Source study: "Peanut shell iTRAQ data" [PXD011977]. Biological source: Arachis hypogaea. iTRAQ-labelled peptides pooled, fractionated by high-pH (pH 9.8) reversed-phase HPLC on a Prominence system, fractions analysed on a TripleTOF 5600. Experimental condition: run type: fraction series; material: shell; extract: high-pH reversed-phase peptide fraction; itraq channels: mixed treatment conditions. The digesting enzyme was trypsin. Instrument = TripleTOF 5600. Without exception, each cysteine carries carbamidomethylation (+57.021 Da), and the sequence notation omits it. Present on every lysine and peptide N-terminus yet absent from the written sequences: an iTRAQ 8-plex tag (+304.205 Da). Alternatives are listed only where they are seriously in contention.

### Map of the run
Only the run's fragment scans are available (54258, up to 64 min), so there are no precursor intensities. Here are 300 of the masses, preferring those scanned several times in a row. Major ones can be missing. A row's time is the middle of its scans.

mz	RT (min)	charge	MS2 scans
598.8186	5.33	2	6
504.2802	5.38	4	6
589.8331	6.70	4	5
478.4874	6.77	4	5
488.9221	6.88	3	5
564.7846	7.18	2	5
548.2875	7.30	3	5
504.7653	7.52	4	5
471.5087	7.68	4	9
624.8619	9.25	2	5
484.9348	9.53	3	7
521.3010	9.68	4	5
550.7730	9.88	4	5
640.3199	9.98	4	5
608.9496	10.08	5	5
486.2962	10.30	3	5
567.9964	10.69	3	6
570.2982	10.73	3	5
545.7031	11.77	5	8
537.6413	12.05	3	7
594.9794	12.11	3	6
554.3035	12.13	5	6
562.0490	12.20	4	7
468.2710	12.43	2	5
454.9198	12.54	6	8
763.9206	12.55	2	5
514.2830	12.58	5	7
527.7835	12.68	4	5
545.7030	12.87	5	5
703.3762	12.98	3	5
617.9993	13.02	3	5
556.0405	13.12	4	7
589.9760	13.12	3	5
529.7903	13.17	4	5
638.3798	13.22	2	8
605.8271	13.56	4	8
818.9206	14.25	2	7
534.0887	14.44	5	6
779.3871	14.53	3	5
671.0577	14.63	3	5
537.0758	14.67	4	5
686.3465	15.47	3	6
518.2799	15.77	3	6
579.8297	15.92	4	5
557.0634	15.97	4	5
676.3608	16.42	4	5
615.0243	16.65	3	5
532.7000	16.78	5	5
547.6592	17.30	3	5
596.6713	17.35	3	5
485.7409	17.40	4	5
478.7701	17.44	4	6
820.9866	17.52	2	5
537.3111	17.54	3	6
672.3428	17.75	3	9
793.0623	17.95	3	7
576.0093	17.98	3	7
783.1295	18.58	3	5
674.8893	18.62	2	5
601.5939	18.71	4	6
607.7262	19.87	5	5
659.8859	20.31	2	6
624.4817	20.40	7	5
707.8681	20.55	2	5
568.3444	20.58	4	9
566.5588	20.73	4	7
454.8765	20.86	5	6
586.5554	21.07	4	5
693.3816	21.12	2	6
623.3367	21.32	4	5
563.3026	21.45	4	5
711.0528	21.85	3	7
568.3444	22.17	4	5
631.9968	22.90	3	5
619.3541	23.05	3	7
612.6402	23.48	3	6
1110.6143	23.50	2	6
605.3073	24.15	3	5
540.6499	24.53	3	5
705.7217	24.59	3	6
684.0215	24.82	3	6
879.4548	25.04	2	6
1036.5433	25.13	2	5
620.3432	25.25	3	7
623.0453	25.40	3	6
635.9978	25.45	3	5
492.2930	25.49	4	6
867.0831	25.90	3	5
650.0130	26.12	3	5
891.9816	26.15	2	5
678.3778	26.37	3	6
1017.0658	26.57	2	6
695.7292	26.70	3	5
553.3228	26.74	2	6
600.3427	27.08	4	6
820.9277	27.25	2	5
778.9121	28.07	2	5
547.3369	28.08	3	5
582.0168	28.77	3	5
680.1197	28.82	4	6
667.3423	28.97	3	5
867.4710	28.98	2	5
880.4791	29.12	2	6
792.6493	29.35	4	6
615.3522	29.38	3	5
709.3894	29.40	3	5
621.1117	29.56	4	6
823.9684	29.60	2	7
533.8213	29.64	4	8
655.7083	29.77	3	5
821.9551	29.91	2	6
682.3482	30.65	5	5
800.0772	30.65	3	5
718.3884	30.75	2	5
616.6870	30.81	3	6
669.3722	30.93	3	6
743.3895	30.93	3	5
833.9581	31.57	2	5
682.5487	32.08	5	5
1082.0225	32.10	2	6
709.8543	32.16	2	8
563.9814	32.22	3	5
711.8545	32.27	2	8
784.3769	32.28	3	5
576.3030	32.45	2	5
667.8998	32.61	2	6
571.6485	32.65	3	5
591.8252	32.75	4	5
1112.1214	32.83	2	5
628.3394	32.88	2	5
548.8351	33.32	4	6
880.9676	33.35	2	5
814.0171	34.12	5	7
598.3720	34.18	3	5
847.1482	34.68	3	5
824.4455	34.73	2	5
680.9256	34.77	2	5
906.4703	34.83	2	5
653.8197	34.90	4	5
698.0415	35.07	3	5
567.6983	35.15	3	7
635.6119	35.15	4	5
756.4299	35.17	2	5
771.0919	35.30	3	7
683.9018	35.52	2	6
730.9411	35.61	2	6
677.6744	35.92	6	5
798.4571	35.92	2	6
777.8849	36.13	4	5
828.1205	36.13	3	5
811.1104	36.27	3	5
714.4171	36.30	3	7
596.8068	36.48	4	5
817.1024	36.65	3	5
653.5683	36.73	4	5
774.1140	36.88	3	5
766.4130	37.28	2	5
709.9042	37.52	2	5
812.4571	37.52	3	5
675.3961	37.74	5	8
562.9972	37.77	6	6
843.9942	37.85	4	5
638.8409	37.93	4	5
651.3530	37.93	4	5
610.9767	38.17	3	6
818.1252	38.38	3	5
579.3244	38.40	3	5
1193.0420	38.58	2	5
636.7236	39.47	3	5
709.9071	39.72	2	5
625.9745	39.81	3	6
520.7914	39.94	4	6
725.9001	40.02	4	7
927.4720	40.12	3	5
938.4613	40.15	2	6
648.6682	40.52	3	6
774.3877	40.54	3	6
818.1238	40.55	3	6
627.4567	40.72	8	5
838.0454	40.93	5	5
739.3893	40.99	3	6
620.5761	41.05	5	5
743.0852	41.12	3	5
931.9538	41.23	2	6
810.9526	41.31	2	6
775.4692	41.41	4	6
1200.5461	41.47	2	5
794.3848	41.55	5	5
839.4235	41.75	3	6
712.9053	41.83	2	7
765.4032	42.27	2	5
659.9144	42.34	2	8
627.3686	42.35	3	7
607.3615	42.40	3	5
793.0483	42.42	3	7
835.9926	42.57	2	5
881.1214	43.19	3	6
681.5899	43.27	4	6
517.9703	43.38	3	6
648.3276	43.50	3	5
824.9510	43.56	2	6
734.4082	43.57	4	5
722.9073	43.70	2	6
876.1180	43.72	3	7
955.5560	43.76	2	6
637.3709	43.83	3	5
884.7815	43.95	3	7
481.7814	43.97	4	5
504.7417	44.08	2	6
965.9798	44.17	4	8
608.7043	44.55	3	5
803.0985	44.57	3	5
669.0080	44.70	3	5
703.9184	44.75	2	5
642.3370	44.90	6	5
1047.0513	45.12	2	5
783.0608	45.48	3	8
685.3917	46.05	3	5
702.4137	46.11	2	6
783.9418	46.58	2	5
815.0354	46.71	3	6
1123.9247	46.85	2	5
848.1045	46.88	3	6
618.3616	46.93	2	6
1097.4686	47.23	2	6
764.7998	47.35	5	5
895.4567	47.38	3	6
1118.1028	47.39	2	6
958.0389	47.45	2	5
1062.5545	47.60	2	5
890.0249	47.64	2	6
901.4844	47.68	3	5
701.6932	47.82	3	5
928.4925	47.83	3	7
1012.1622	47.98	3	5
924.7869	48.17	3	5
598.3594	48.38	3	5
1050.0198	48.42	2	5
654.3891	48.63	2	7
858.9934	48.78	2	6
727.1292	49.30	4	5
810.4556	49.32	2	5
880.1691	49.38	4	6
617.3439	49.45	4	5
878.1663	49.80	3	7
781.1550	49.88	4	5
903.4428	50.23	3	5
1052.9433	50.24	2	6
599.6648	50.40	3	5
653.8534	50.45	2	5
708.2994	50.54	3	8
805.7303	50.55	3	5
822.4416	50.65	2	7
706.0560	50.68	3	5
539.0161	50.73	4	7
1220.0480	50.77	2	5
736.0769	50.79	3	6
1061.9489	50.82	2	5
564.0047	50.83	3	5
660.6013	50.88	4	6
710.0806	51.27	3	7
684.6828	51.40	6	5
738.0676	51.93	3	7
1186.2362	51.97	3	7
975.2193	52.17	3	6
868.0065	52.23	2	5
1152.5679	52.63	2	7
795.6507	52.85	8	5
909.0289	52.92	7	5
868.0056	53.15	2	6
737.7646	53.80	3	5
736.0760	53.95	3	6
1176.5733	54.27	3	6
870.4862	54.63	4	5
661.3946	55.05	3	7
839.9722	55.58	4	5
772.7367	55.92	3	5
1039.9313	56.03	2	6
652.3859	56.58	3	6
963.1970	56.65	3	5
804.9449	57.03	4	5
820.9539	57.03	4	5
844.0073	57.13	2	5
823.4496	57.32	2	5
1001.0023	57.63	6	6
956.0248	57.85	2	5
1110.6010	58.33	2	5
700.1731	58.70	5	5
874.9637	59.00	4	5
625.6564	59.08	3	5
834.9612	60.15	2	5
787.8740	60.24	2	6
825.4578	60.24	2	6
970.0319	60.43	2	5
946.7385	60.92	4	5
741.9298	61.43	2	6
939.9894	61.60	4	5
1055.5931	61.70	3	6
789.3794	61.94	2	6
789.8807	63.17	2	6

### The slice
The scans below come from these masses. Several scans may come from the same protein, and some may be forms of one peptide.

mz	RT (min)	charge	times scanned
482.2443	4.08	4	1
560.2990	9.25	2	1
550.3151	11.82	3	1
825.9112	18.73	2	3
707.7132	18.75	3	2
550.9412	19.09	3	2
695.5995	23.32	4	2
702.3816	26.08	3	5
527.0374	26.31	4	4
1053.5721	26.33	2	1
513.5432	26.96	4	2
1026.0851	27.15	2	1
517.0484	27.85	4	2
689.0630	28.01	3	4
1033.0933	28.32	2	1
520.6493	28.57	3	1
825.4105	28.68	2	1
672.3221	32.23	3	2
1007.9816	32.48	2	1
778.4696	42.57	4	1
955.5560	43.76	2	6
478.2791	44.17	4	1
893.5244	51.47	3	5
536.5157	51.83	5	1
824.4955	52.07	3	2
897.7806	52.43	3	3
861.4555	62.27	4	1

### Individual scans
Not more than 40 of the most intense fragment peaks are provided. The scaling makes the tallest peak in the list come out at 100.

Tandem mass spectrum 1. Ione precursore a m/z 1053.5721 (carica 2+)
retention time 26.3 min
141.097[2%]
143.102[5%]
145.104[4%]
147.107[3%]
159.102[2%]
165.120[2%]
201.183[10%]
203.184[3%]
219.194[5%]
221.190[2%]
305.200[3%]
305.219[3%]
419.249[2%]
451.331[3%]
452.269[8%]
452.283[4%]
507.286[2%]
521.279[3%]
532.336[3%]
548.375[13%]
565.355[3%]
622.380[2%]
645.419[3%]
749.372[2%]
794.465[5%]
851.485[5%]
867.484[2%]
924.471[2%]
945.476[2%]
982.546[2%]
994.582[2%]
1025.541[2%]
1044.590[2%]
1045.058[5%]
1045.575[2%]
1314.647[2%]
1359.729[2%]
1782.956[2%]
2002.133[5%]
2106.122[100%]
What each peak is: 452.28 [b1] | 548.38 [y2] | 565.36 [b2] | 622.38 [b3] | 794.47 [b5] | 851.49 [b6] | 924.47 [y5] | 1025.54 [y6]
Best hit: FIGTAGAASTMMNPK isolated at M+1
Confidence: 90%
Other candidates: n/a
From: Uncharacterized protein (Ahy_A07g037359, A0A445CIH8)

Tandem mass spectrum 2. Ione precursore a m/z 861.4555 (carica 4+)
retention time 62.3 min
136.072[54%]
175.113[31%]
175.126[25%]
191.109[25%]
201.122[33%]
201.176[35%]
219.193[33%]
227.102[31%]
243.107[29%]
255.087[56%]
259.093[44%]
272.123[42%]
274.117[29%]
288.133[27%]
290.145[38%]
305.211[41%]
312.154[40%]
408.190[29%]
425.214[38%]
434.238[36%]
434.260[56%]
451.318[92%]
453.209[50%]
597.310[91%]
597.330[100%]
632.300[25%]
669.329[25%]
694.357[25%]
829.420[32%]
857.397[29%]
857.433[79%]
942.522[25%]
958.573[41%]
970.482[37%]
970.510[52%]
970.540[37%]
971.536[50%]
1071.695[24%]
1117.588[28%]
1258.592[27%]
What each peak is: 272.12 [internal-VGD] | 305.21 [intact tag] | 434.26 [b1] | 451.32 [y1] | 597.31 [b2] | 857.43 [b4] | 942.52 [a5] | 970.51 [b5] | 1117.59 [b6]
Best hit: EYPYLFASVGDLTVGDVEDLLNNYK
Confidence: 90%
Other candidates: n/a
From: VPS9 domain-containing protein (Ahy_A07g033611, A0A445C9P4)

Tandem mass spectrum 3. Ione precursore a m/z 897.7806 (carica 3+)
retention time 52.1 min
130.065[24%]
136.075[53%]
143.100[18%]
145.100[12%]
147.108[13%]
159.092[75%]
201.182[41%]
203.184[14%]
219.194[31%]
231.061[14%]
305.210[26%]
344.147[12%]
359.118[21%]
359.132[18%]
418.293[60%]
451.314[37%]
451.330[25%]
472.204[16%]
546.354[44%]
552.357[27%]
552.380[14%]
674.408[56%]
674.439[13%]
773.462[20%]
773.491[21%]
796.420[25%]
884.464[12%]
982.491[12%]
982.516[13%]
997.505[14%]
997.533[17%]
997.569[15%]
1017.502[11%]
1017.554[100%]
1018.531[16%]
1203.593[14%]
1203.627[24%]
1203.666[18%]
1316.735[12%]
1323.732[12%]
What each peak is: 136.08 [imm Y] | 159.09 [imm W] | 231.06 [internal-DD] | 305.21 [intact tag] | 418.29 [b1] | 451.31 [y1] | 546.35 [b2] | 552.36 [y2] | 674.41 [b3] | 773.49 [b4] | 796.42 [y4] | 982.49 [y6] | 1017.55 [b6] | 1203.63 [b7] | 1316.74 [b8]
Best hit: LQQVEDWLYDDGEDETK
Confidence: 99%
Other candidates: n/a
From: a variant or close relative of Uncharacterized protein (Ahy_A07g037359, A0A445CIH8)

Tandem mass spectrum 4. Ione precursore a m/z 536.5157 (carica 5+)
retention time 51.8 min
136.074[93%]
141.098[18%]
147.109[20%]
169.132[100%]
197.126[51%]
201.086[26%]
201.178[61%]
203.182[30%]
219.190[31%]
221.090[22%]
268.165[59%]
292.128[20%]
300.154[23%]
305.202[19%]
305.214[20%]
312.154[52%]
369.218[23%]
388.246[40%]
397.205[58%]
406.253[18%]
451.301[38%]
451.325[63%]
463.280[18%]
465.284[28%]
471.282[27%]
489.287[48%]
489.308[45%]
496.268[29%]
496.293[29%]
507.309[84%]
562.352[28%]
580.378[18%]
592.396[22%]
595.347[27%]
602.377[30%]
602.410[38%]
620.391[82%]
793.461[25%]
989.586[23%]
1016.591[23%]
What each peak is: 136.07 [imm Y] | 268.17 [internal-PVA] | 292.13 [internal-YGA] | 300.15 [internal-VAE] | 305.21 [intact tag] | 312.15 [internal-PVD] | 397.21 [internal-PVAE] | 406.25 [b1] | 451.33 [y1] | 507.31 [b2] | 562.35 [y2-NH3] | 592.40 [a3] | 595.35 [internal-PVAEVV] | 602.38 [b3-H2O] | 620.39 [b3] | 793.46 [y4] | 989.59 [y6] | 1016.59 [b7]
Best hit: TTIPVAEVVYGALAPVDVQK
Confidence: 90%
Other candidates: n/a
From: Uncharacterized protein (Ahy_A07g037359, A0A445CIH8)

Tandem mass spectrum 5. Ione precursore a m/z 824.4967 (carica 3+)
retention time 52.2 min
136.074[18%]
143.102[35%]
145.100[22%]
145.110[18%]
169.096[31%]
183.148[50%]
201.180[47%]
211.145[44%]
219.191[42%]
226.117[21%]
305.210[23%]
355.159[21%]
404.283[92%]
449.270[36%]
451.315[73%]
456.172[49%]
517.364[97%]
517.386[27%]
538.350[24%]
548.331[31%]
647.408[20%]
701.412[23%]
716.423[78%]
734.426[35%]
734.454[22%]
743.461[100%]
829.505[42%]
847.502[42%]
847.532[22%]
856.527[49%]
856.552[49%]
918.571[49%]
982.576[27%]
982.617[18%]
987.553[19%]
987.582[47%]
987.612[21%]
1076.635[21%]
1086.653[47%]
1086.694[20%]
What each peak is: 451.32 [y1] | 918.57 [b14^2] | 982.58 [b15^2] | 1086.69 [b7]
Best hit: LITIRNADTIAVIHQGK
Confidence: 25%
Other candidates: SLAVSRQEVPEKSK isolated at M+1 25%
The fragments do not clearly separate these candidates.
From: ABC transporter B family member (Ahy_B01g056340, A0A445AYQ7), if the peptide is right

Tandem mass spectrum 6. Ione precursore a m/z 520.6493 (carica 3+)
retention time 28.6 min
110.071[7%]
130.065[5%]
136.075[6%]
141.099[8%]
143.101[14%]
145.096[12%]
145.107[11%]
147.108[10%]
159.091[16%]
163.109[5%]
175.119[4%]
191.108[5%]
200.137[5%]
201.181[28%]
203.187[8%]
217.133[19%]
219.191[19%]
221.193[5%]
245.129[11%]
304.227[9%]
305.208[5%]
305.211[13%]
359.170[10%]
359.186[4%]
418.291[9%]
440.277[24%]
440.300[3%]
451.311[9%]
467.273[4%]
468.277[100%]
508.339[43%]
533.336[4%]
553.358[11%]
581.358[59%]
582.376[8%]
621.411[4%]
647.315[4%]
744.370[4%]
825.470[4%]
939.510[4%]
What each peak is: 136.08 [imm Y] | 305.21 [intact tag] | 440.28 [a1] | 451.31 [y1] | 468.28 [b1] | 508.34 [y2] | 553.36 [a2] | 581.36 [b2] | 621.41 [y3] | 825.47 [b4] | 939.51 [b5]
Best hit: YIPFNIGK
Confidence: 99%
Other candidates: n/a
From: Transposase MuDR plant domain-containing protein (Ahy_A03g016518, A0A445E3I9)

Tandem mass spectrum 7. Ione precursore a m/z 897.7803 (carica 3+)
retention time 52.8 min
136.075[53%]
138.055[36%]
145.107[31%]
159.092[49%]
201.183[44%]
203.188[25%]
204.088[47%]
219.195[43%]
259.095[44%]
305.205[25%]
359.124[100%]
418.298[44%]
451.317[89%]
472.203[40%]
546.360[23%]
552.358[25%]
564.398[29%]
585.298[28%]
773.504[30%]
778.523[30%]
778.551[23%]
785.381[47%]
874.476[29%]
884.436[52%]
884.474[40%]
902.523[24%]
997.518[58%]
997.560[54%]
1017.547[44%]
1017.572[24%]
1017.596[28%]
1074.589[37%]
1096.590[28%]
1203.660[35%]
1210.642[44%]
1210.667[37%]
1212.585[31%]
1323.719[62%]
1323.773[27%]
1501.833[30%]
Same precursor as scan 3. The peaks in common include scan 3's b1, b2, b6, y1 and y2.
What each peak is: 136.08 [imm Y] | 159.09 [imm W] | 418.30 [b1] | 451.32 [y1] | 472.20 [internal-QVED] | 546.36 [b2] | 552.36 [y2] | 902.52 [b5] | 1017.55 [b6]
Best hit: LQQVEDWLYDDGEDETK
Confidence: 90%
Other candidates: n/a
From: a variant or close relative of Uncharacterized protein (Ahy_A07g037359, A0A445CIH8)

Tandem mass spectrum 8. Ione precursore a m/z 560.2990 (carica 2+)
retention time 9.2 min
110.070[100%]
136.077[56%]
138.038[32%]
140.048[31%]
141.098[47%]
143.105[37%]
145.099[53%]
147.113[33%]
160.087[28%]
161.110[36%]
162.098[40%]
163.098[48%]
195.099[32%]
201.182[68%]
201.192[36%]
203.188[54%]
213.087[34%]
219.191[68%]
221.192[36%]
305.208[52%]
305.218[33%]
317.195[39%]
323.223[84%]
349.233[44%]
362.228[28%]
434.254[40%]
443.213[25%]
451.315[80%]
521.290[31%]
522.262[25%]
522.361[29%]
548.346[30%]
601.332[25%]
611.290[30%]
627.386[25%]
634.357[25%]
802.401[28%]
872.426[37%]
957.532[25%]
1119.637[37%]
What each peak is: none
Best hit: no confident match

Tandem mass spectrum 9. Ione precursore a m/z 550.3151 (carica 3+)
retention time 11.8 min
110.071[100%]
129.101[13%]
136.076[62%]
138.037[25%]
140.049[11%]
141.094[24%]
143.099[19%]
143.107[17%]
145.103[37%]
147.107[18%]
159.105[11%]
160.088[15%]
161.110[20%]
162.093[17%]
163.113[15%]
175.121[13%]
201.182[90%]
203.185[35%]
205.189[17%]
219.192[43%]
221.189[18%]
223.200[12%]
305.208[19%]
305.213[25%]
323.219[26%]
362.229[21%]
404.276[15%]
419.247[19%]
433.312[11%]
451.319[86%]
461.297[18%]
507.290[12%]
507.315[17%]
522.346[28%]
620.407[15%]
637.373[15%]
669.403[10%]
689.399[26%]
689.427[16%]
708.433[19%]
What each peak is: 136.08 [imm Y] | 305.21 [intact tag] | 451.32 [y1] | 507.32 [b2] | 522.35 [y2] | 637.37 [y3] | 708.43 [y4]
Best hit: TTLSYAADAK
Confidence: 98%
Other candidates: n/a
From: Protein FATTY ACID EXPORT 1 (Ahy_A06g026820, A0A445CLP7)

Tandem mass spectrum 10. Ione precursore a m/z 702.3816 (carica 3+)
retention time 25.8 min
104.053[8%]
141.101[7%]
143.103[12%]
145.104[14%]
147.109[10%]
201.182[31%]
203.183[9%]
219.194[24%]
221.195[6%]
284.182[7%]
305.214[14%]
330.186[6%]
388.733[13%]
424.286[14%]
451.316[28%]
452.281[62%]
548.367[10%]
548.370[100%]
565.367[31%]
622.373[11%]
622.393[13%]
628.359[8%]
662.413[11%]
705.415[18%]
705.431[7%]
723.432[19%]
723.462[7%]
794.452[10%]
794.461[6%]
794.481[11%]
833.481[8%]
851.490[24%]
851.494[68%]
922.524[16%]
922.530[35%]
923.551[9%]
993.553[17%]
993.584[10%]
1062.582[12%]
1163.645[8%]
What each peak is: 104.05 [imm M] | 305.21 [intact tag] | 424.29 [a1] | 451.32 [y1] | 452.28 [b1] | 548.37 [y2] | 565.37 [b2] | 622.39 [b3] | 662.41 [y3] | 705.43 [b4-H2O] | 723.43 [b4] | 794.48 [b5] | 833.48 [b6-H2O] | 851.49 [b6] | 922.53 [b7] | 993.55 [b8] | 1062.58 [b9-H2O] | 1163.65 [b10-H2O]
Best hit: FIGTAGAASTMMNPK
Confidence: 99%
Other candidates: n/a
From: Uncharacterized protein (Ahy_A07g037359, A0A445CIH8)

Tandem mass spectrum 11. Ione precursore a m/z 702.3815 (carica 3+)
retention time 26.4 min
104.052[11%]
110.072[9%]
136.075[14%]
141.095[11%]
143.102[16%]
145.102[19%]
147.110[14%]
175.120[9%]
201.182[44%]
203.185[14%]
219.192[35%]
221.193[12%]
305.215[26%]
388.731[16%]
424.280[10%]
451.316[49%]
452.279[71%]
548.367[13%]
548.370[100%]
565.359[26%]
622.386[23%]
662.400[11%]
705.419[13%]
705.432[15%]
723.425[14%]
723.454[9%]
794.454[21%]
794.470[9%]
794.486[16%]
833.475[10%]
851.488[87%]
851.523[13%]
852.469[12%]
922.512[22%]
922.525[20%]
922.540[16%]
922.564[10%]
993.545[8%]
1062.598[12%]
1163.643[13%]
Same precursor as scan 10. Recurring here: that scan's b2, b3, b4, b5, b6, b7, y1 and y2.
What each peak is: 104.05 [imm M] | 424.28 [a1] | 451.32 [y1] | 452.28 [b1] | 548.37 [y2] | 565.36 [b2] | 622.39 [b3] | 705.42 [b4-H2O] | 723.43 [b4] | 794.47 [b5] | 833.48 [b6-H2O] | 851.49 [b6] | 922.53 [b7] | 1062.60 [b9-H2O] | 1163.64 [b10-H2O]
Best hit: FIGTAGAASTMMNPK
Confidence: 99%
Other candidates: n/a
From: Uncharacterized protein (Ahy_A07g037359, A0A445CIH8)

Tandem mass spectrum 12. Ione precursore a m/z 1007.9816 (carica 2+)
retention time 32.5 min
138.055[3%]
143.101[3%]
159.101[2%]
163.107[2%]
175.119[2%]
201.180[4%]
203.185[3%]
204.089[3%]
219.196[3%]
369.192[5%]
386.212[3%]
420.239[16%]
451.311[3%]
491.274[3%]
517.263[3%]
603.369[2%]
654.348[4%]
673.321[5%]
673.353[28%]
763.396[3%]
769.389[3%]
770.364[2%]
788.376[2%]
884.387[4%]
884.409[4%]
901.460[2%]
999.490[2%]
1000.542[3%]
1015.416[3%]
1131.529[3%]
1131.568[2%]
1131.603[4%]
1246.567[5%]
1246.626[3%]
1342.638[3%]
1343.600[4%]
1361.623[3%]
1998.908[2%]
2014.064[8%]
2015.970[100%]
What each peak is: 175.12 [y1] | 369.19 [y3-NH3] | 386.21 [y3] | 420.24 [b1] | 491.27 [b2] | 517.26 [y4] | 654.35 [b3] | 673.35 [y6] | 770.36 [y7-H2O] | 788.38 [y7] | 884.39 [b5] | 901.46 [y8] | 1000.54 [y9] | 1015.42 [b6] | 1131.57 [y10] | 1342.64 [b9] | 1343.60 [y12-H2O] | 1361.62 [y12]
Best hit: DAYDDMVLDGVMPNR
Confidence: 99%
Other candidates: n/a
From: Uncharacterized protein (Ahy_A10g047235, A0A445B242)

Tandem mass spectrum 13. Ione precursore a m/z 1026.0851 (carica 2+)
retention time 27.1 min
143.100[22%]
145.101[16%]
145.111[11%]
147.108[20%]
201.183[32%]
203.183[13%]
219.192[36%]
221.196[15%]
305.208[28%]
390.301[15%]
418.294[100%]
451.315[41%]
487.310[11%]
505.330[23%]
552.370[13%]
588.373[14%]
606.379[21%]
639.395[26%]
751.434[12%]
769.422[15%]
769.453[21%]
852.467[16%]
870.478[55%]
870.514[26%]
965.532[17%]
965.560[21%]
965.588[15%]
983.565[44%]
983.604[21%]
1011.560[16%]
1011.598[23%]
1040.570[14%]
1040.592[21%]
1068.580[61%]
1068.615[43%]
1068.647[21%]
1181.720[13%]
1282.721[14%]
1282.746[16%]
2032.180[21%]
What each peak is: 390.30 [a1] | 418.29 [b1] | 451.32 [y1] | 487.31 [b2-H2O] | 505.33 [b2] | 552.37 [y2] | 588.37 [b3-H2O] | 606.38 [b3] | 639.40 [y3] | 751.43 [b4-H2O] | 769.45 [b4] | 852.47 [b5-H2O] | 870.48 [b5] | 965.56 [b6-H2O] | 983.57 [b6] | 1011.56 [y6] | 1040.59 [b7] | 1068.62 [y7] | 1282.72 [y9]
Best hit: ISTYTIGPFQSTK
Confidence: 99%
Other candidates: n/a
From: Uncharacterized protein (Ahy_A07g037359, A0A445CIH8)

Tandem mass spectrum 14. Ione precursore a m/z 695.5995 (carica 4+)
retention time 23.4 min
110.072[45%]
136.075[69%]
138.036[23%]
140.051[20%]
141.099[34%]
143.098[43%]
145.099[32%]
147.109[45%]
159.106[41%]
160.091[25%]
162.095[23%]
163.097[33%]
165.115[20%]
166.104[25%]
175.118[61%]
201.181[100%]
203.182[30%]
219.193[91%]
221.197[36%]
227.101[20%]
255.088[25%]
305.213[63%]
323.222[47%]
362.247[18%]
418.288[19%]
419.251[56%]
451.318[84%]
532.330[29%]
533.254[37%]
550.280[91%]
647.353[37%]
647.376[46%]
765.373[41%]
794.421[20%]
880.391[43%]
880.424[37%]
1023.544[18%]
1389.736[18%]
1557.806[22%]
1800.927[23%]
What each peak is: none
Best hit: no reliable match

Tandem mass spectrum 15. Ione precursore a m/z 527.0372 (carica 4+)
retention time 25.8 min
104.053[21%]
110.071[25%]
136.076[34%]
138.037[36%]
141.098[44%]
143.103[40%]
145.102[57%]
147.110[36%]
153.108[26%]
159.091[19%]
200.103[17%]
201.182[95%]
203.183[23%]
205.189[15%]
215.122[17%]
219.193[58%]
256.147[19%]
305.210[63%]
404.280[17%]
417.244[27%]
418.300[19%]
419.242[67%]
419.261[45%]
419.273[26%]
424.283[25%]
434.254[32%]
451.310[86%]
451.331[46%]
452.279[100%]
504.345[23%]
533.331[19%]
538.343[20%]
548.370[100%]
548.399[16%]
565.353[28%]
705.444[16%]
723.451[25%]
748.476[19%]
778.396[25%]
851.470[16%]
Same neutral mass as scan 11, at another charge. Shared peaks include that scan's b1, y1 and y2.
What each peak is: 104.05 [imm M] | 200.10 [internal-AGA] | 305.21 [intact tag] | 424.28 [a1] | 451.31 [y1] | 452.28 [b1] | 548.37 [y2]
Best hit: FIGTAGAASTMMNPK
Confidence: 60%
Other candidates: n/a
From: Uncharacterized protein (Ahy_A07g037359, A0A445CIH8), if the peptide is right

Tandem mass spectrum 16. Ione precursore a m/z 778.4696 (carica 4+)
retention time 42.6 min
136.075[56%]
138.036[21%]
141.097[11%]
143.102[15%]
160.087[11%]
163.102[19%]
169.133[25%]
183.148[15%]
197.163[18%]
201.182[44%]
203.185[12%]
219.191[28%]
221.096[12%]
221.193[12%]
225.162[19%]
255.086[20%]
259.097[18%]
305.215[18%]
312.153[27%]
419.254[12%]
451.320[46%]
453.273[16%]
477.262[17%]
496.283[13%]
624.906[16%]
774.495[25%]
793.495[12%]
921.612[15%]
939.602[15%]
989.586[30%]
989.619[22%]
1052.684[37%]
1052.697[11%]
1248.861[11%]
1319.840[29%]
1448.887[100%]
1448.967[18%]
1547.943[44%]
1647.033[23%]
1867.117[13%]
Relative to scan 4, the neutral mass is about 432.31 Da heavier. Shared peaks include that scan's y1 and y6. Shifted by that mass: scan 4's b2 to 939.60 (b3 here), b3 to 1052.70 (b4 here), b7 to 1448.89 (b8 here).
What each peak is: 136.08 [imm Y] | 312.15 [internal-PVD] | 451.32 [y1] | 624.91 [b6^2] | 774.50 [b9^2] | 921.61 [b3-H2O] | 939.60 [b3] | 989.59 [y6] | 1052.70 [b4] | 1319.84 [b7] | 1448.89 [b8] | 1547.94 [b9] | 1647.03 [b10] | 1867.12 [b12]
Best hit: KTTIPVAEVVYGALAPVDVQK
Confidence: 99%
Other candidates: n/a
From: Uncharacterized protein (Ahy_A07g037359, A0A445CIH8)

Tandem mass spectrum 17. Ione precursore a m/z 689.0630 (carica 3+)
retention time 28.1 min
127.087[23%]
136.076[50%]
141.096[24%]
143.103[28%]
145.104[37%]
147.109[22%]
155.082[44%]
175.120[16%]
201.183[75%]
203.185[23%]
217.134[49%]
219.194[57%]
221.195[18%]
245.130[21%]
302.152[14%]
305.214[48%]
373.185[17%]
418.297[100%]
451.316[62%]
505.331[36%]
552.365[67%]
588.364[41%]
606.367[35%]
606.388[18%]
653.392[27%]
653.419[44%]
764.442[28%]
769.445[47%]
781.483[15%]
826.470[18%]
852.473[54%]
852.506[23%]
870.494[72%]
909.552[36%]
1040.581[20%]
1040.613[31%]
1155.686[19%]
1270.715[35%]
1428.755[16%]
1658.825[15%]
What each peak is: 127.09 [internal-GP-CO] | 136.08 [imm Y] | 155.08 [internal-GP] | 217.13 [internal-PF-CO] | 245.13 [internal-PF] | 302.15 [internal-GPF] | 305.21 [intact tag] | 373.19 [internal-PFQ] | 418.30 [b1] | 451.32 [y1] | 505.33 [b2] | 552.37 [y2] | 588.36 [b3-H2O] | 606.37 [b3] | 653.42 [y3] | 764.44 [y4-NH3] | 769.45 [b4] | 781.48 [y4] | 852.47 [b5-H2O] | 870.49 [b5] | 1040.58 [b7]
Best hit: ISTYTIGPFQTTK
Confidence: 99%
Other candidates: n/a
From: a variant or close relative of Uncharacterized protein (Ahy_A07g037359, A0A445CIH8)

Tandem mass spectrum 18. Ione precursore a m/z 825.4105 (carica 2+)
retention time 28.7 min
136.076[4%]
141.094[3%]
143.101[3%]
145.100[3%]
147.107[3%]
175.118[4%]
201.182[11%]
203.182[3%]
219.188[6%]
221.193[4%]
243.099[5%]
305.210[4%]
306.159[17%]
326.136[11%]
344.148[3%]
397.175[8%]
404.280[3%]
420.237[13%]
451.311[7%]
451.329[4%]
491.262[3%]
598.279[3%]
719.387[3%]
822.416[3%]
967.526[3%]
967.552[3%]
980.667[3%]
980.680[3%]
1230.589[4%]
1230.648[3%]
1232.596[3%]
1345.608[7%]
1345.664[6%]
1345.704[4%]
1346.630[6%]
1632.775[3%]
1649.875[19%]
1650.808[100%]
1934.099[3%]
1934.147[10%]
What each peak is: 136.08 [imm Y] | 175.12 [y1] | 306.16 [y2] | 420.24 [b1] | 719.39 [b4] | 1230.59 [y10]
Best hit: N[+0.9840]AVEAYVYEMR
Confidence: 60%
Other candidates: n/a
From: a variant or close relative of Uncharacterized protein (Ahy_A07g037359, A0A445CIH8), if the peptide is right

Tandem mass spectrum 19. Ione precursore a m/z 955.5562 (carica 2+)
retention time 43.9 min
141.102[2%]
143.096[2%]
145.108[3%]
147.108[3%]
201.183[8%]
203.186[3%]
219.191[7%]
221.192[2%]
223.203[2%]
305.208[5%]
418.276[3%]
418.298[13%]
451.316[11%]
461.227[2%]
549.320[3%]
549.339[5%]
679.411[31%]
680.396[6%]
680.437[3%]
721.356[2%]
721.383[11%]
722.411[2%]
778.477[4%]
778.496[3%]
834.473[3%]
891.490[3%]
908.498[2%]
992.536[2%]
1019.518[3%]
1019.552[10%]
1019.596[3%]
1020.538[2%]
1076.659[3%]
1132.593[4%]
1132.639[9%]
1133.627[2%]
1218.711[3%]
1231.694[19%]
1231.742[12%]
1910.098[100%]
What each peak is: 418.30 [b1] | 451.32 [y1] | 549.34 [b2] | 679.41 [y3] | 721.38 [b4] | 778.48 [y4] | 834.47 [b5] | 891.49 [b6] | 1019.55 [b7] | 1076.66 [y7] | 1132.64 [b8] | 1231.69 [b9] | 1910.10 [precursor]
Best hit: LMGDLGQIVPMK
Confidence: 99%
Other candidates: n/a
From: NAD-dependent epimerase/dehydratase domain-containing protein (Ahy_B02g058827, A0A445AFH3)

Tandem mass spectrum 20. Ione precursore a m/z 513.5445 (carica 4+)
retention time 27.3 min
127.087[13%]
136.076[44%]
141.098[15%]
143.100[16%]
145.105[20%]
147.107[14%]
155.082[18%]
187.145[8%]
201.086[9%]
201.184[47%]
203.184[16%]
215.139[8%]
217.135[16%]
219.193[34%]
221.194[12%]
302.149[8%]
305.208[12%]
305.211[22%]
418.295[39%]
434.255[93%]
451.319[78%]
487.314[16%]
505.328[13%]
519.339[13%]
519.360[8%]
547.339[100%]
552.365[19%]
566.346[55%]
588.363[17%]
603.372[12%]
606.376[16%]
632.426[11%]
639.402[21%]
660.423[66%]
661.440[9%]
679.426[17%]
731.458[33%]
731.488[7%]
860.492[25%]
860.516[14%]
Same neutral mass as scan 13, in a different charge state and at about the same time. Shared peaks include that scan's b1, b2, b3, y1, y2 and y3.
What each peak is: 136.08 [imm Y] | 302.15 [internal-GPF] | 305.21 [intact tag] | 418.30 [b1] | 451.32 [y1] | 487.31 [b2-H2O] | 505.33 [b2] | 552.37 [y2] | 588.36 [b3-H2O] | 606.38 [b3] | 639.40 [y3]
Best hit: ISTYTIGPFQSTK
Confidence: 99%
Other candidates: n/a
From: Uncharacterized protein (Ahy_A07g037359, A0A445CIH8)

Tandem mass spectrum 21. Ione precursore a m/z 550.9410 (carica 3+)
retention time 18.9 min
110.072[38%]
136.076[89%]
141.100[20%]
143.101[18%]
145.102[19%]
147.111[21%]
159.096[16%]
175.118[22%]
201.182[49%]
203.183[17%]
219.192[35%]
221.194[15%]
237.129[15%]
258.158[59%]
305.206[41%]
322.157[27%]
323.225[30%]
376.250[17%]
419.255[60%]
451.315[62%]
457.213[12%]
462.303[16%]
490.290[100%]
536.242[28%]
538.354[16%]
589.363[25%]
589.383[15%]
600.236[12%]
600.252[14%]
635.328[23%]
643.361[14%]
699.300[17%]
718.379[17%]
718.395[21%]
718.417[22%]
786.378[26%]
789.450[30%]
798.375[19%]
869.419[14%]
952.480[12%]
What each peak is: 136.08 [imm Y] | 175.12 [y1] | 258.16 [y2-CH4SO] | 322.16 [y2] | 419.26 [b1] | 462.30 [a2] | 490.29 [b2] | 536.24 [y4-CH4SO] | 589.36 [b3] | 600.25 [y4] | 699.30 [y5] | 718.40 [b4] | 789.45 [b5] | 798.38 [y6-CH4SO] | 869.42 [y7-CH4SO]
Best hit: NAVEAYVYDM[+15.9949]R
Confidence: 99%
Other candidates: n/a
From: Uncharacterized protein (Ahy_A07g037359, A0A445CIH8)

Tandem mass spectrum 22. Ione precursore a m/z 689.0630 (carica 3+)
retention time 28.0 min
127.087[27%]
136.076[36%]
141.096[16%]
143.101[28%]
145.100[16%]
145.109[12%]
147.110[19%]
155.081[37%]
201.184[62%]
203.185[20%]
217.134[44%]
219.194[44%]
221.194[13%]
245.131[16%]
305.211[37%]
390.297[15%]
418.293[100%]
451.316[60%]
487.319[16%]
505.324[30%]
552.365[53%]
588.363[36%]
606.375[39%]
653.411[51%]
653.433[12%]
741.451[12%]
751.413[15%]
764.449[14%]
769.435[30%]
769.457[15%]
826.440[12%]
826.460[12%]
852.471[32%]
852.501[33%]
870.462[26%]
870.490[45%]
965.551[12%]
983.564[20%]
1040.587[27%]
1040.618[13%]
The same precursor as scan 17 and at about the same time. Recurring here: scan 17's b2, b3, b4, b5, b7, y1, y2 and y3.
What each peak is: 127.09 [internal-GP-CO] | 136.08 [imm Y] | 155.08 [internal-GP] | 305.21 [intact tag] | 390.30 [a1] | 418.29 [b1] | 451.32 [y1] | 487.32 [b2-H2O] | 505.32 [b2] | 552.37 [y2] | 588.36 [b3-H2O] | 606.38 [b3] | 653.41 [y3] | 764.45 [y4-NH3] | 769.44 [b4] | 852.47 [b5-H2O] | 870.49 [b5] | 965.55 [b6-H2O] | 983.56 [b6] | 1040.59 [b7]
Best hit: ISTYTIGPFQTTK
Confidence: 99%
Other candidates: n/a
From: a variant or close relative of Uncharacterized protein (Ahy_A07g037359, A0A445CIH8)

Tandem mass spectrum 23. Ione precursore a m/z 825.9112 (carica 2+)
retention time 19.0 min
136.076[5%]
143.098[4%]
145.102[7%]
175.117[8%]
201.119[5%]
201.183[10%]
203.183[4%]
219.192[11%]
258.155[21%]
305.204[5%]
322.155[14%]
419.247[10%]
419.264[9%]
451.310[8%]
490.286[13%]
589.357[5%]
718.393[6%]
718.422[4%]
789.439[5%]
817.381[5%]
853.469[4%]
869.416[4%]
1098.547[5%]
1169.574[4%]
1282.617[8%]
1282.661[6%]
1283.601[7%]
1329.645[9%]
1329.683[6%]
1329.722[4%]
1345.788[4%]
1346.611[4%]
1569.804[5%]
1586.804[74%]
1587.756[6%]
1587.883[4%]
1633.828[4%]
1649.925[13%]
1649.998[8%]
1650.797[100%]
Same neutral mass as scan 21, in a different charge state and at about the same time. Shared peaks include that scan's b1, b2, b3, b4, b5, y1 and y2.
What each peak is: 136.08 [imm Y] | 175.12 [y1] | 322.16 [y2] | 419.25 [b1] | 490.29 [b2] | 589.36 [b3] | 718.39 [b4] | 789.44 [b5] | 817.38 [precursor-NH3^2] | 1329.65 [b9] | 1650.80 [precursor]
Best hit: NAVEAYVYDM[+15.9949]R
Confidence: 99%
Other candidates: n/a
From: Uncharacterized protein (Ahy_A07g037359, A0A445CIH8)

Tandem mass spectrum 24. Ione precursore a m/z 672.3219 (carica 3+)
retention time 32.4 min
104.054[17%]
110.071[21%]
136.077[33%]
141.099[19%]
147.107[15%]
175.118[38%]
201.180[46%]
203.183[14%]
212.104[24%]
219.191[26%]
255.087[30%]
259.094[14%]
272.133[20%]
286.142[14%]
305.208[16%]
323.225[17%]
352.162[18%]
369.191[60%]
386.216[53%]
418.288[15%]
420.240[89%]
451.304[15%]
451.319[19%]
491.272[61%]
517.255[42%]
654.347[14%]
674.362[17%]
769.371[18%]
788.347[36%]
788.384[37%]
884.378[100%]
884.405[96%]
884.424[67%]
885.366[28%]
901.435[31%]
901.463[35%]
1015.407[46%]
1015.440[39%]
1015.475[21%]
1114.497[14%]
The same neutral mass as scan 12, at another charge and at about the same time. Shared peaks include scan 12's b2, b3, b5, y1, y3, y4, y7 and y8.
What each peak is: 104.05 [imm M] | 136.08 [imm Y] | 175.12 [y1] | 212.10 [internal-PN] | 272.13 [y2-NH3] | 286.14 [internal-LDG] | 369.19 [y3-NH3] | 386.22 [y3] | 420.24 [b1] | 491.27 [b2] | 517.26 [y4] | 654.35 [b3] | 769.37 [b4] | 788.38 [y7] | 884.41 [b5] | 884.42 [y8-NH3] | 901.46 [y8] | 1015.44 [b6] | 1114.50 [b7]
Best hit: DAYDDMVLDGVMPNR
Confidence: 99%
Other candidates: n/a
From: Uncharacterized protein (Ahy_A10g047235, A0A445B242)

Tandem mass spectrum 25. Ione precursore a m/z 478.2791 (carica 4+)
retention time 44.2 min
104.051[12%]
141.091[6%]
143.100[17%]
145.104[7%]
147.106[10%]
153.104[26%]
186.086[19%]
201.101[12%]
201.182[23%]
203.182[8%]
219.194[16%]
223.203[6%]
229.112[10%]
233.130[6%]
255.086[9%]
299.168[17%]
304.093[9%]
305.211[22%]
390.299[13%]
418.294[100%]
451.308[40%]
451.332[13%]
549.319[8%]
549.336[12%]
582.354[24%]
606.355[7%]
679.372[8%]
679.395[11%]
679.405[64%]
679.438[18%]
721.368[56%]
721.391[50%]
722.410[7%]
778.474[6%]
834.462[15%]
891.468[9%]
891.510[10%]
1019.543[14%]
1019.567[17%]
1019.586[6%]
Same neutral mass as scan 19, at another charge and at about the same time. The peaks in common include that scan's b1, b2, b5, b7, y3 and y4.
What each peak is: 104.05 [imm M] | 186.09 [internal-GQ] | 299.17 [internal-LGQ] | 304.09 [internal-MGD] | 305.21 [intact tag] | 390.30 [a1] | 418.29 [b1] | 549.34 [b2] | 582.35 [y2] | 606.36 [b3] | 679.41 [y3] | 778.47 [y4] | 834.46 [b5] | 1019.54 [b7]
Best hit: LMGDLGQIVPMK
Confidence: 99%
Other candidates: n/a
From: NAD-dependent epimerase/dehydratase domain-containing protein (Ahy_B02g058827, A0A445AFH3)

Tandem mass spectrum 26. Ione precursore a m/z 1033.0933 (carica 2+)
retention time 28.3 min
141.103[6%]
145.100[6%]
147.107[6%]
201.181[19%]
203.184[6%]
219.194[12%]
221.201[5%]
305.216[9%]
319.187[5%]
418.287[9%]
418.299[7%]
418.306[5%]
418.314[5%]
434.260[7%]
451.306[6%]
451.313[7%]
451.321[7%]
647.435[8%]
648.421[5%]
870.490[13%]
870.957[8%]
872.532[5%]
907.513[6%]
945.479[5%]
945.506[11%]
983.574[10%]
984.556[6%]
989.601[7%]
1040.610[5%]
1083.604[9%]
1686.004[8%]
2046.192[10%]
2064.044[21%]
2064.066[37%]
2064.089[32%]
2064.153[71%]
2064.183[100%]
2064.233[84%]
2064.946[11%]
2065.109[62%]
The same neutral mass as scan 17, at another charge and at about the same time. The peaks in common include scan 17's b1, b5 and y1.
What each peak is: 305.22 [intact tag] | 418.30 [b1] | 451.32 [y1] | 870.49 [b5] | 983.57 [b6] | 1040.61 [b7]
Best hit: ISTYTIGPFQTTK
Confidence: 90%
Other candidates: n/a
From: a variant or close relative of Uncharacterized protein (Ahy_A07g037359, A0A445CIH8)

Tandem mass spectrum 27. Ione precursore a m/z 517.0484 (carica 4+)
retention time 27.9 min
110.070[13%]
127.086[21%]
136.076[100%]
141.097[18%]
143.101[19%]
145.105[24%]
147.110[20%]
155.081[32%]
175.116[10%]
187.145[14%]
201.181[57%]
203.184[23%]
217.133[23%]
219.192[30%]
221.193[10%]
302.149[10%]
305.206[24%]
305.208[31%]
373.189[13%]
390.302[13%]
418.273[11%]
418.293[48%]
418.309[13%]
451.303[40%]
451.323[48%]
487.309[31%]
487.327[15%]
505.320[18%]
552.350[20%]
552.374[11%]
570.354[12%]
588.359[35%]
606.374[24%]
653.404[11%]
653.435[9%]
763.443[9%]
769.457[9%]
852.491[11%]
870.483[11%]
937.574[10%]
The same neutral mass as scan 17, in a different charge state and at about the same time. Shared peaks include that scan's b1, b2, b3, b5, y1, y2 and y3.
What each peak is: 136.08 [imm Y] | 302.15 [internal-GPF] | 390.30 [a1] | 418.29 [b1] | 451.32 [y1] | 487.33 [b2-H2O] | 505.32 [b2] | 552.37 [y2] | 588.36 [b3-H2O] | 606.37 [b3] | 653.40 [y3] | 852.49 [b5-H2O] | 870.48 [b5]
Best hit: ISTYTIGPFQTTK
Confidence: 99%
Other candidates: n/a
From: a variant or close relative of Uncharacterized protein (Ahy_A07g037359, A0A445CIH8)

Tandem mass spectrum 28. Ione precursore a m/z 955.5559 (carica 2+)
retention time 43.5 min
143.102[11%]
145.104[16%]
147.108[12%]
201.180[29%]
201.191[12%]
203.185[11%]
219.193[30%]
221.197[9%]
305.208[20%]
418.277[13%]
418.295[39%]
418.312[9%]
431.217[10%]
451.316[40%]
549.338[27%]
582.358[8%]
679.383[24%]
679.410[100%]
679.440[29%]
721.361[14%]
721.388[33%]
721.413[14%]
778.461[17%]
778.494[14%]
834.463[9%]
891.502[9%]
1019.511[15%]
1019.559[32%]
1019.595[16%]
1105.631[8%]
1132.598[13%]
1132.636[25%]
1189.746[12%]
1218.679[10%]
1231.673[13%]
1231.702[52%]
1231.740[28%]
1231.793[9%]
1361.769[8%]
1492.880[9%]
The same precursor as scan 19 and at about the same time. Recurring here: that scan's b5, b6, b7, b8, b9, y1, y3 and y4.
What each peak is: 418.30 [b1] | 451.32 [y1] | 549.34 [b2] | 582.36 [y2] | 679.41 [y3] | 721.39 [b4] | 778.49 [y4] | 834.46 [b5] | 891.50 [b6] | 1019.56 [b7] | 1132.64 [b8] | 1189.75 [y8] | 1231.70 [b9] | 1361.77 [y10]
Best hit: LMGDLGQIVPMK
Confidence: 99%
Other candidates: n/a
From: NAD-dependent epimerase/dehydratase domain-containing protein (Ahy_B02g058827, A0A445AFH3)

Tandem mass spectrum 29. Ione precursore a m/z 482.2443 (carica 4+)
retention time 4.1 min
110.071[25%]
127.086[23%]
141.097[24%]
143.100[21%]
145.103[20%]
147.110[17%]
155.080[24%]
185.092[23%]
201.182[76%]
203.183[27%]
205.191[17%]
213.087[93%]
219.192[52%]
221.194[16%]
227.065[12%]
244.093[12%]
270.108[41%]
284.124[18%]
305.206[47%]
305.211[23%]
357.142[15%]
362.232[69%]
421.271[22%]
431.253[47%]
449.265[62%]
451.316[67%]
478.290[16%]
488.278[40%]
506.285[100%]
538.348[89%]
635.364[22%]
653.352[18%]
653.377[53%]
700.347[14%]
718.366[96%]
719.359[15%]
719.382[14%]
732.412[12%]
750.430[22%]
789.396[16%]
What each peak is: 127.09 [internal-GP-CO] | 155.08 [internal-GP] | 185.09 [internal-PD-CO] | 213.09 [internal-PD] | 244.09 [internal-QD] | 270.11 [internal-GPD] | 284.12 [internal-PDA] | 305.21 [intact tag] | 357.14 [internal-SGPD] | 362.23 [b1] | 421.27 [a2] | 431.25 [b2-H2O] | 449.27 [b2] | 451.32 [y1] | 478.29 [a3] | 488.28 [b3-H2O] | 506.29 [b3] | 538.35 [y2] | 635.36 [y3-H2O] | 653.38 [y3] | 700.35 [b5-H2O] | 718.37 [b5] | 732.41 [y4-H2O] | 750.43 [y4] | 789.40 [b6]
Best hit: GSGPDAQDSGPDSK
Confidence: 99%
Other candidates: n/a
From: Uncharacterized protein (Ahy_A07g037359, A0A445CIH8)

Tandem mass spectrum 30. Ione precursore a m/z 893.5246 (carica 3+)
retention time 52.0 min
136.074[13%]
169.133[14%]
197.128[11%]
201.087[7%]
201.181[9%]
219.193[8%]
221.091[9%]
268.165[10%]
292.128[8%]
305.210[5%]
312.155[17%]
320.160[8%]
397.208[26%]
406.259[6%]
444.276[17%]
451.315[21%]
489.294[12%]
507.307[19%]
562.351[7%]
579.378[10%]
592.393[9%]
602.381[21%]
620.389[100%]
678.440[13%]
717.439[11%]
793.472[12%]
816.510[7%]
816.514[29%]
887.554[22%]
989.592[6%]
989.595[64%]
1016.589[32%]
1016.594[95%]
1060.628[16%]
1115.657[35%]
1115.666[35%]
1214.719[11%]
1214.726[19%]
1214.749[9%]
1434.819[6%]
The same neutral mass as scan 4, at another charge and at about the same time. Recurring here: scan 4's b1, b2, b3, b7, y1, y4 and y6.
What each peak is: 136.07 [imm Y] | 169.13 [internal-PV-CO] | 197.13 [internal-PV] | 201.09 [internal-AE] | 221.09 [internal-YG] | 268.17 [internal-PVA] | 292.13 [internal-YGA] | 305.21 [intact tag] | 312.16 [internal-PVD] | 320.16 [internal-VYG] | 397.21 [internal-PVAE] | 406.26 [b1] | 451.32 [y1] | 489.29 [b2-H2O] | 507.31 [b2] | 562.35 [y2-NH3] | 579.38 [y2] | 592.39 [a3] | 602.38 [b3-H2O] | 620.39 [b3] | 678.44 [y3] | 717.44 [b4] | 793.47 [y4] | 816.51 [b5] | 887.55 [b6] | 989.59 [y6] | 1016.59 [b7] | 1060.63 [y7] | 1115.66 [b8] | 1214.73 [b9] | 1434.82 [b11]
Best hit: TTIPVAEVVYGALAPVDVQK
Confidence: 99%
Other candidates: n/a
From: Uncharacterized protein (Ahy_A07g037359, A0A445CIH8)

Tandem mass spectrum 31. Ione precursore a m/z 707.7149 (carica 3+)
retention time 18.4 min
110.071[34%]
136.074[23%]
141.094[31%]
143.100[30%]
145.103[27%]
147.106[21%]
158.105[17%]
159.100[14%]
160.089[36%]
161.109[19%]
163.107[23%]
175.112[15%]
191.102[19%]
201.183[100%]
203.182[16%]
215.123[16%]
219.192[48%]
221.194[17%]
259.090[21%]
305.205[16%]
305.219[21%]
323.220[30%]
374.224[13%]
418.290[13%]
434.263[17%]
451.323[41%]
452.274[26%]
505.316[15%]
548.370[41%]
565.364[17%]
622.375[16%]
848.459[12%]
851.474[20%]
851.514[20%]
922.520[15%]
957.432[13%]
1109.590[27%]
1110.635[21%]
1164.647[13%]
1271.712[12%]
What each peak is: 451.32 [y1] | 452.27 [b1] | 548.37 [y2] | 565.36 [b2] | 622.38 [b3] | 851.47 [b6] | 922.52 [b7]
Best hit: FIGTAGAASTMM[+15.9949]NPK
Confidence: 45%
Other candidates: FIGTAGAASTM[+15.9949]MNPK 45%
The site of the modification is ambiguous.
From: Uncharacterized protein (Ahy_A07g037359, A0A445CIH8)

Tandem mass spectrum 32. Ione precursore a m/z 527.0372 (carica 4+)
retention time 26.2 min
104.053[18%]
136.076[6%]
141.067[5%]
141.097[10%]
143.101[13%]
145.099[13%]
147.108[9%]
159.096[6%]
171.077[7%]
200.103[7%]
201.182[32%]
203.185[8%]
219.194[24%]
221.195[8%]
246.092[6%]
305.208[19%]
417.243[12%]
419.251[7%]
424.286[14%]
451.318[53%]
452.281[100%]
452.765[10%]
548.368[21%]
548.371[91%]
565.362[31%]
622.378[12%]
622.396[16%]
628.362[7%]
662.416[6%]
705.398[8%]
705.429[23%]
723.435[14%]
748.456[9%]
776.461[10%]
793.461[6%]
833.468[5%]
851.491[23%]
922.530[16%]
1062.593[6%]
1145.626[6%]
The same neutral mass as scan 11, at another charge and at about the same time. Shared peaks include scan 11's b1, b2, b3, b4, b6, b7, y1 and y2.
What each peak is: 104.05 [imm M] | 200.10 [internal-AGA] | 246.09 [internal-MN] | 424.29 [a1] | 451.32 [y1] | 452.28 [b1] | 548.37 [y2] | 565.36 [b2] | 622.38 [b3] | 662.42 [y3] | 705.43 [b4-H2O] | 723.44 [b4] | 776.46 [b5-H2O] | 793.46 [y4] | 851.49 [b6] | 922.53 [b7] | 1062.59 [b9-H2O]
Best hit: FIGTAGAASTMMNPK
Confidence: 99%
Other candidates: n/a
From: Uncharacterized protein (Ahy_A07g037359, A0A445CIH8)

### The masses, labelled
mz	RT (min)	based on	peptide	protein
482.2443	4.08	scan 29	GSGPDAQDSGPDSK	Uncharacterized protein (A0A445CIH8)
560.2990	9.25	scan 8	unknown	-
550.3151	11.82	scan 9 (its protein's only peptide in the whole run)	TTLSYAADAK	Protein FATTY ACID EXPORT 1 (A0A445CLP7) (rests on one peptide)
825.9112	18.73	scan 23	NAVEAYVYDM[+15.9949]R	Uncharacterized protein (A0A445CIH8)
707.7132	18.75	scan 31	FIGTAGAASTMM[+15.9949]NPK (site uncertain)	Uncharacterized protein (A0A445CIH8)
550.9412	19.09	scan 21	NAVEAYVYDM[+15.9949]R	Uncharacterized protein (A0A445CIH8)
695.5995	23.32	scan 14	unknown	-
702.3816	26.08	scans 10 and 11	FIGTAGAASTMMNPK	Uncharacterized protein (A0A445CIH8)
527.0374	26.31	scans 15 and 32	FIGTAGAASTMMNPK	Uncharacterized protein (A0A445CIH8)
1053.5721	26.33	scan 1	FIGTAGAASTMMNPK isolated at M+1	Uncharacterized protein (A0A445CIH8)
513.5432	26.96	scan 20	ISTYTIGPFQSTK	Uncharacterized protein (A0A445CIH8)
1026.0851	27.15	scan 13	ISTYTIGPFQSTK	Uncharacterized protein (A0A445CIH8)
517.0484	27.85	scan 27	ISTYTIGPFQTTK	a variant or close relative of Uncharacterized protein (A0A445CIH8)
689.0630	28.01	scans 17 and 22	ISTYTIGPFQTTK	a variant or close relative of Uncharacterized protein (A0A445CIH8)
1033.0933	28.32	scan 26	ISTYTIGPFQTTK	a variant or close relative of Uncharacterized protein (A0A445CIH8)
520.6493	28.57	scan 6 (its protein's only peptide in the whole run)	YIPFNIGK	Transposase MuDR plant domain-containing protein (A0A445E3I9) (rests on one peptide)
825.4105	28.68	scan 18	N[+0.9840]AVEAYVYEMR (uncertain)	a variant or close relative of Uncharacterized protein (A0A445CIH8), if the peptide is right
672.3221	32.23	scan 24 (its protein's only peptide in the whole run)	DAYDDMVLDGVMPNR	Uncharacterized protein (A0A445B242) (rests on one peptide)
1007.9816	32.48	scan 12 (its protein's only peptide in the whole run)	DAYDDMVLDGVMPNR	Uncharacterized protein (A0A445B242) (rests on one peptide)
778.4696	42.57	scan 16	KTTIPVAEVVYGALAPVDVQK	Uncharacterized protein (A0A445CIH8)
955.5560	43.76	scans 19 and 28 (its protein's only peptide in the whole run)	LMGDLGQIVPMK	NAD-dependent epimerase/dehydratase domain-containing protein (A0A445AFH3) (rests on one peptide)
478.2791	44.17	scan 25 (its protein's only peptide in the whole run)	LMGDLGQIVPMK	NAD-dependent epimerase/dehydratase domain-containing protein (A0A445AFH3) (rests on one peptide)
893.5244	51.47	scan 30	TTIPVAEVVYGALAPVDVQK	Uncharacterized protein (A0A445CIH8)
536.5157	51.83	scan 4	TTIPVAEVVYGALAPVDVQK	Uncharacterized protein (A0A445CIH8)
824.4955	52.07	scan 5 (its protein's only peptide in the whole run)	LITIRNADTIAVIHQGK (only a guess)	ABC transporter B family member (A0A445AYQ7), if the peptide is right (rests on one peptide)
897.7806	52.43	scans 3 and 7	LQQVEDWLYDDGEDETK	a variant or close relative of Uncharacterized protein (A0A445CIH8)
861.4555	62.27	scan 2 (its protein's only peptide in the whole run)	EYPYLFASVGDLTVGDVEDLLNNYK	VPS9 domain-containing protein (A0A445C9P4) (rests on one peptide)

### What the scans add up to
- Scans 1, 3, 4, 7, 10, 11, 13, 16, 17, 20, 21, 22, 23, 26, 27, 29, 30, 31 and 32: 8 peptides of Uncharacterized protein (Ahy_A07g037359, A0A445CIH8) or of its close relatives. Scans 15 and 18 may belong here too.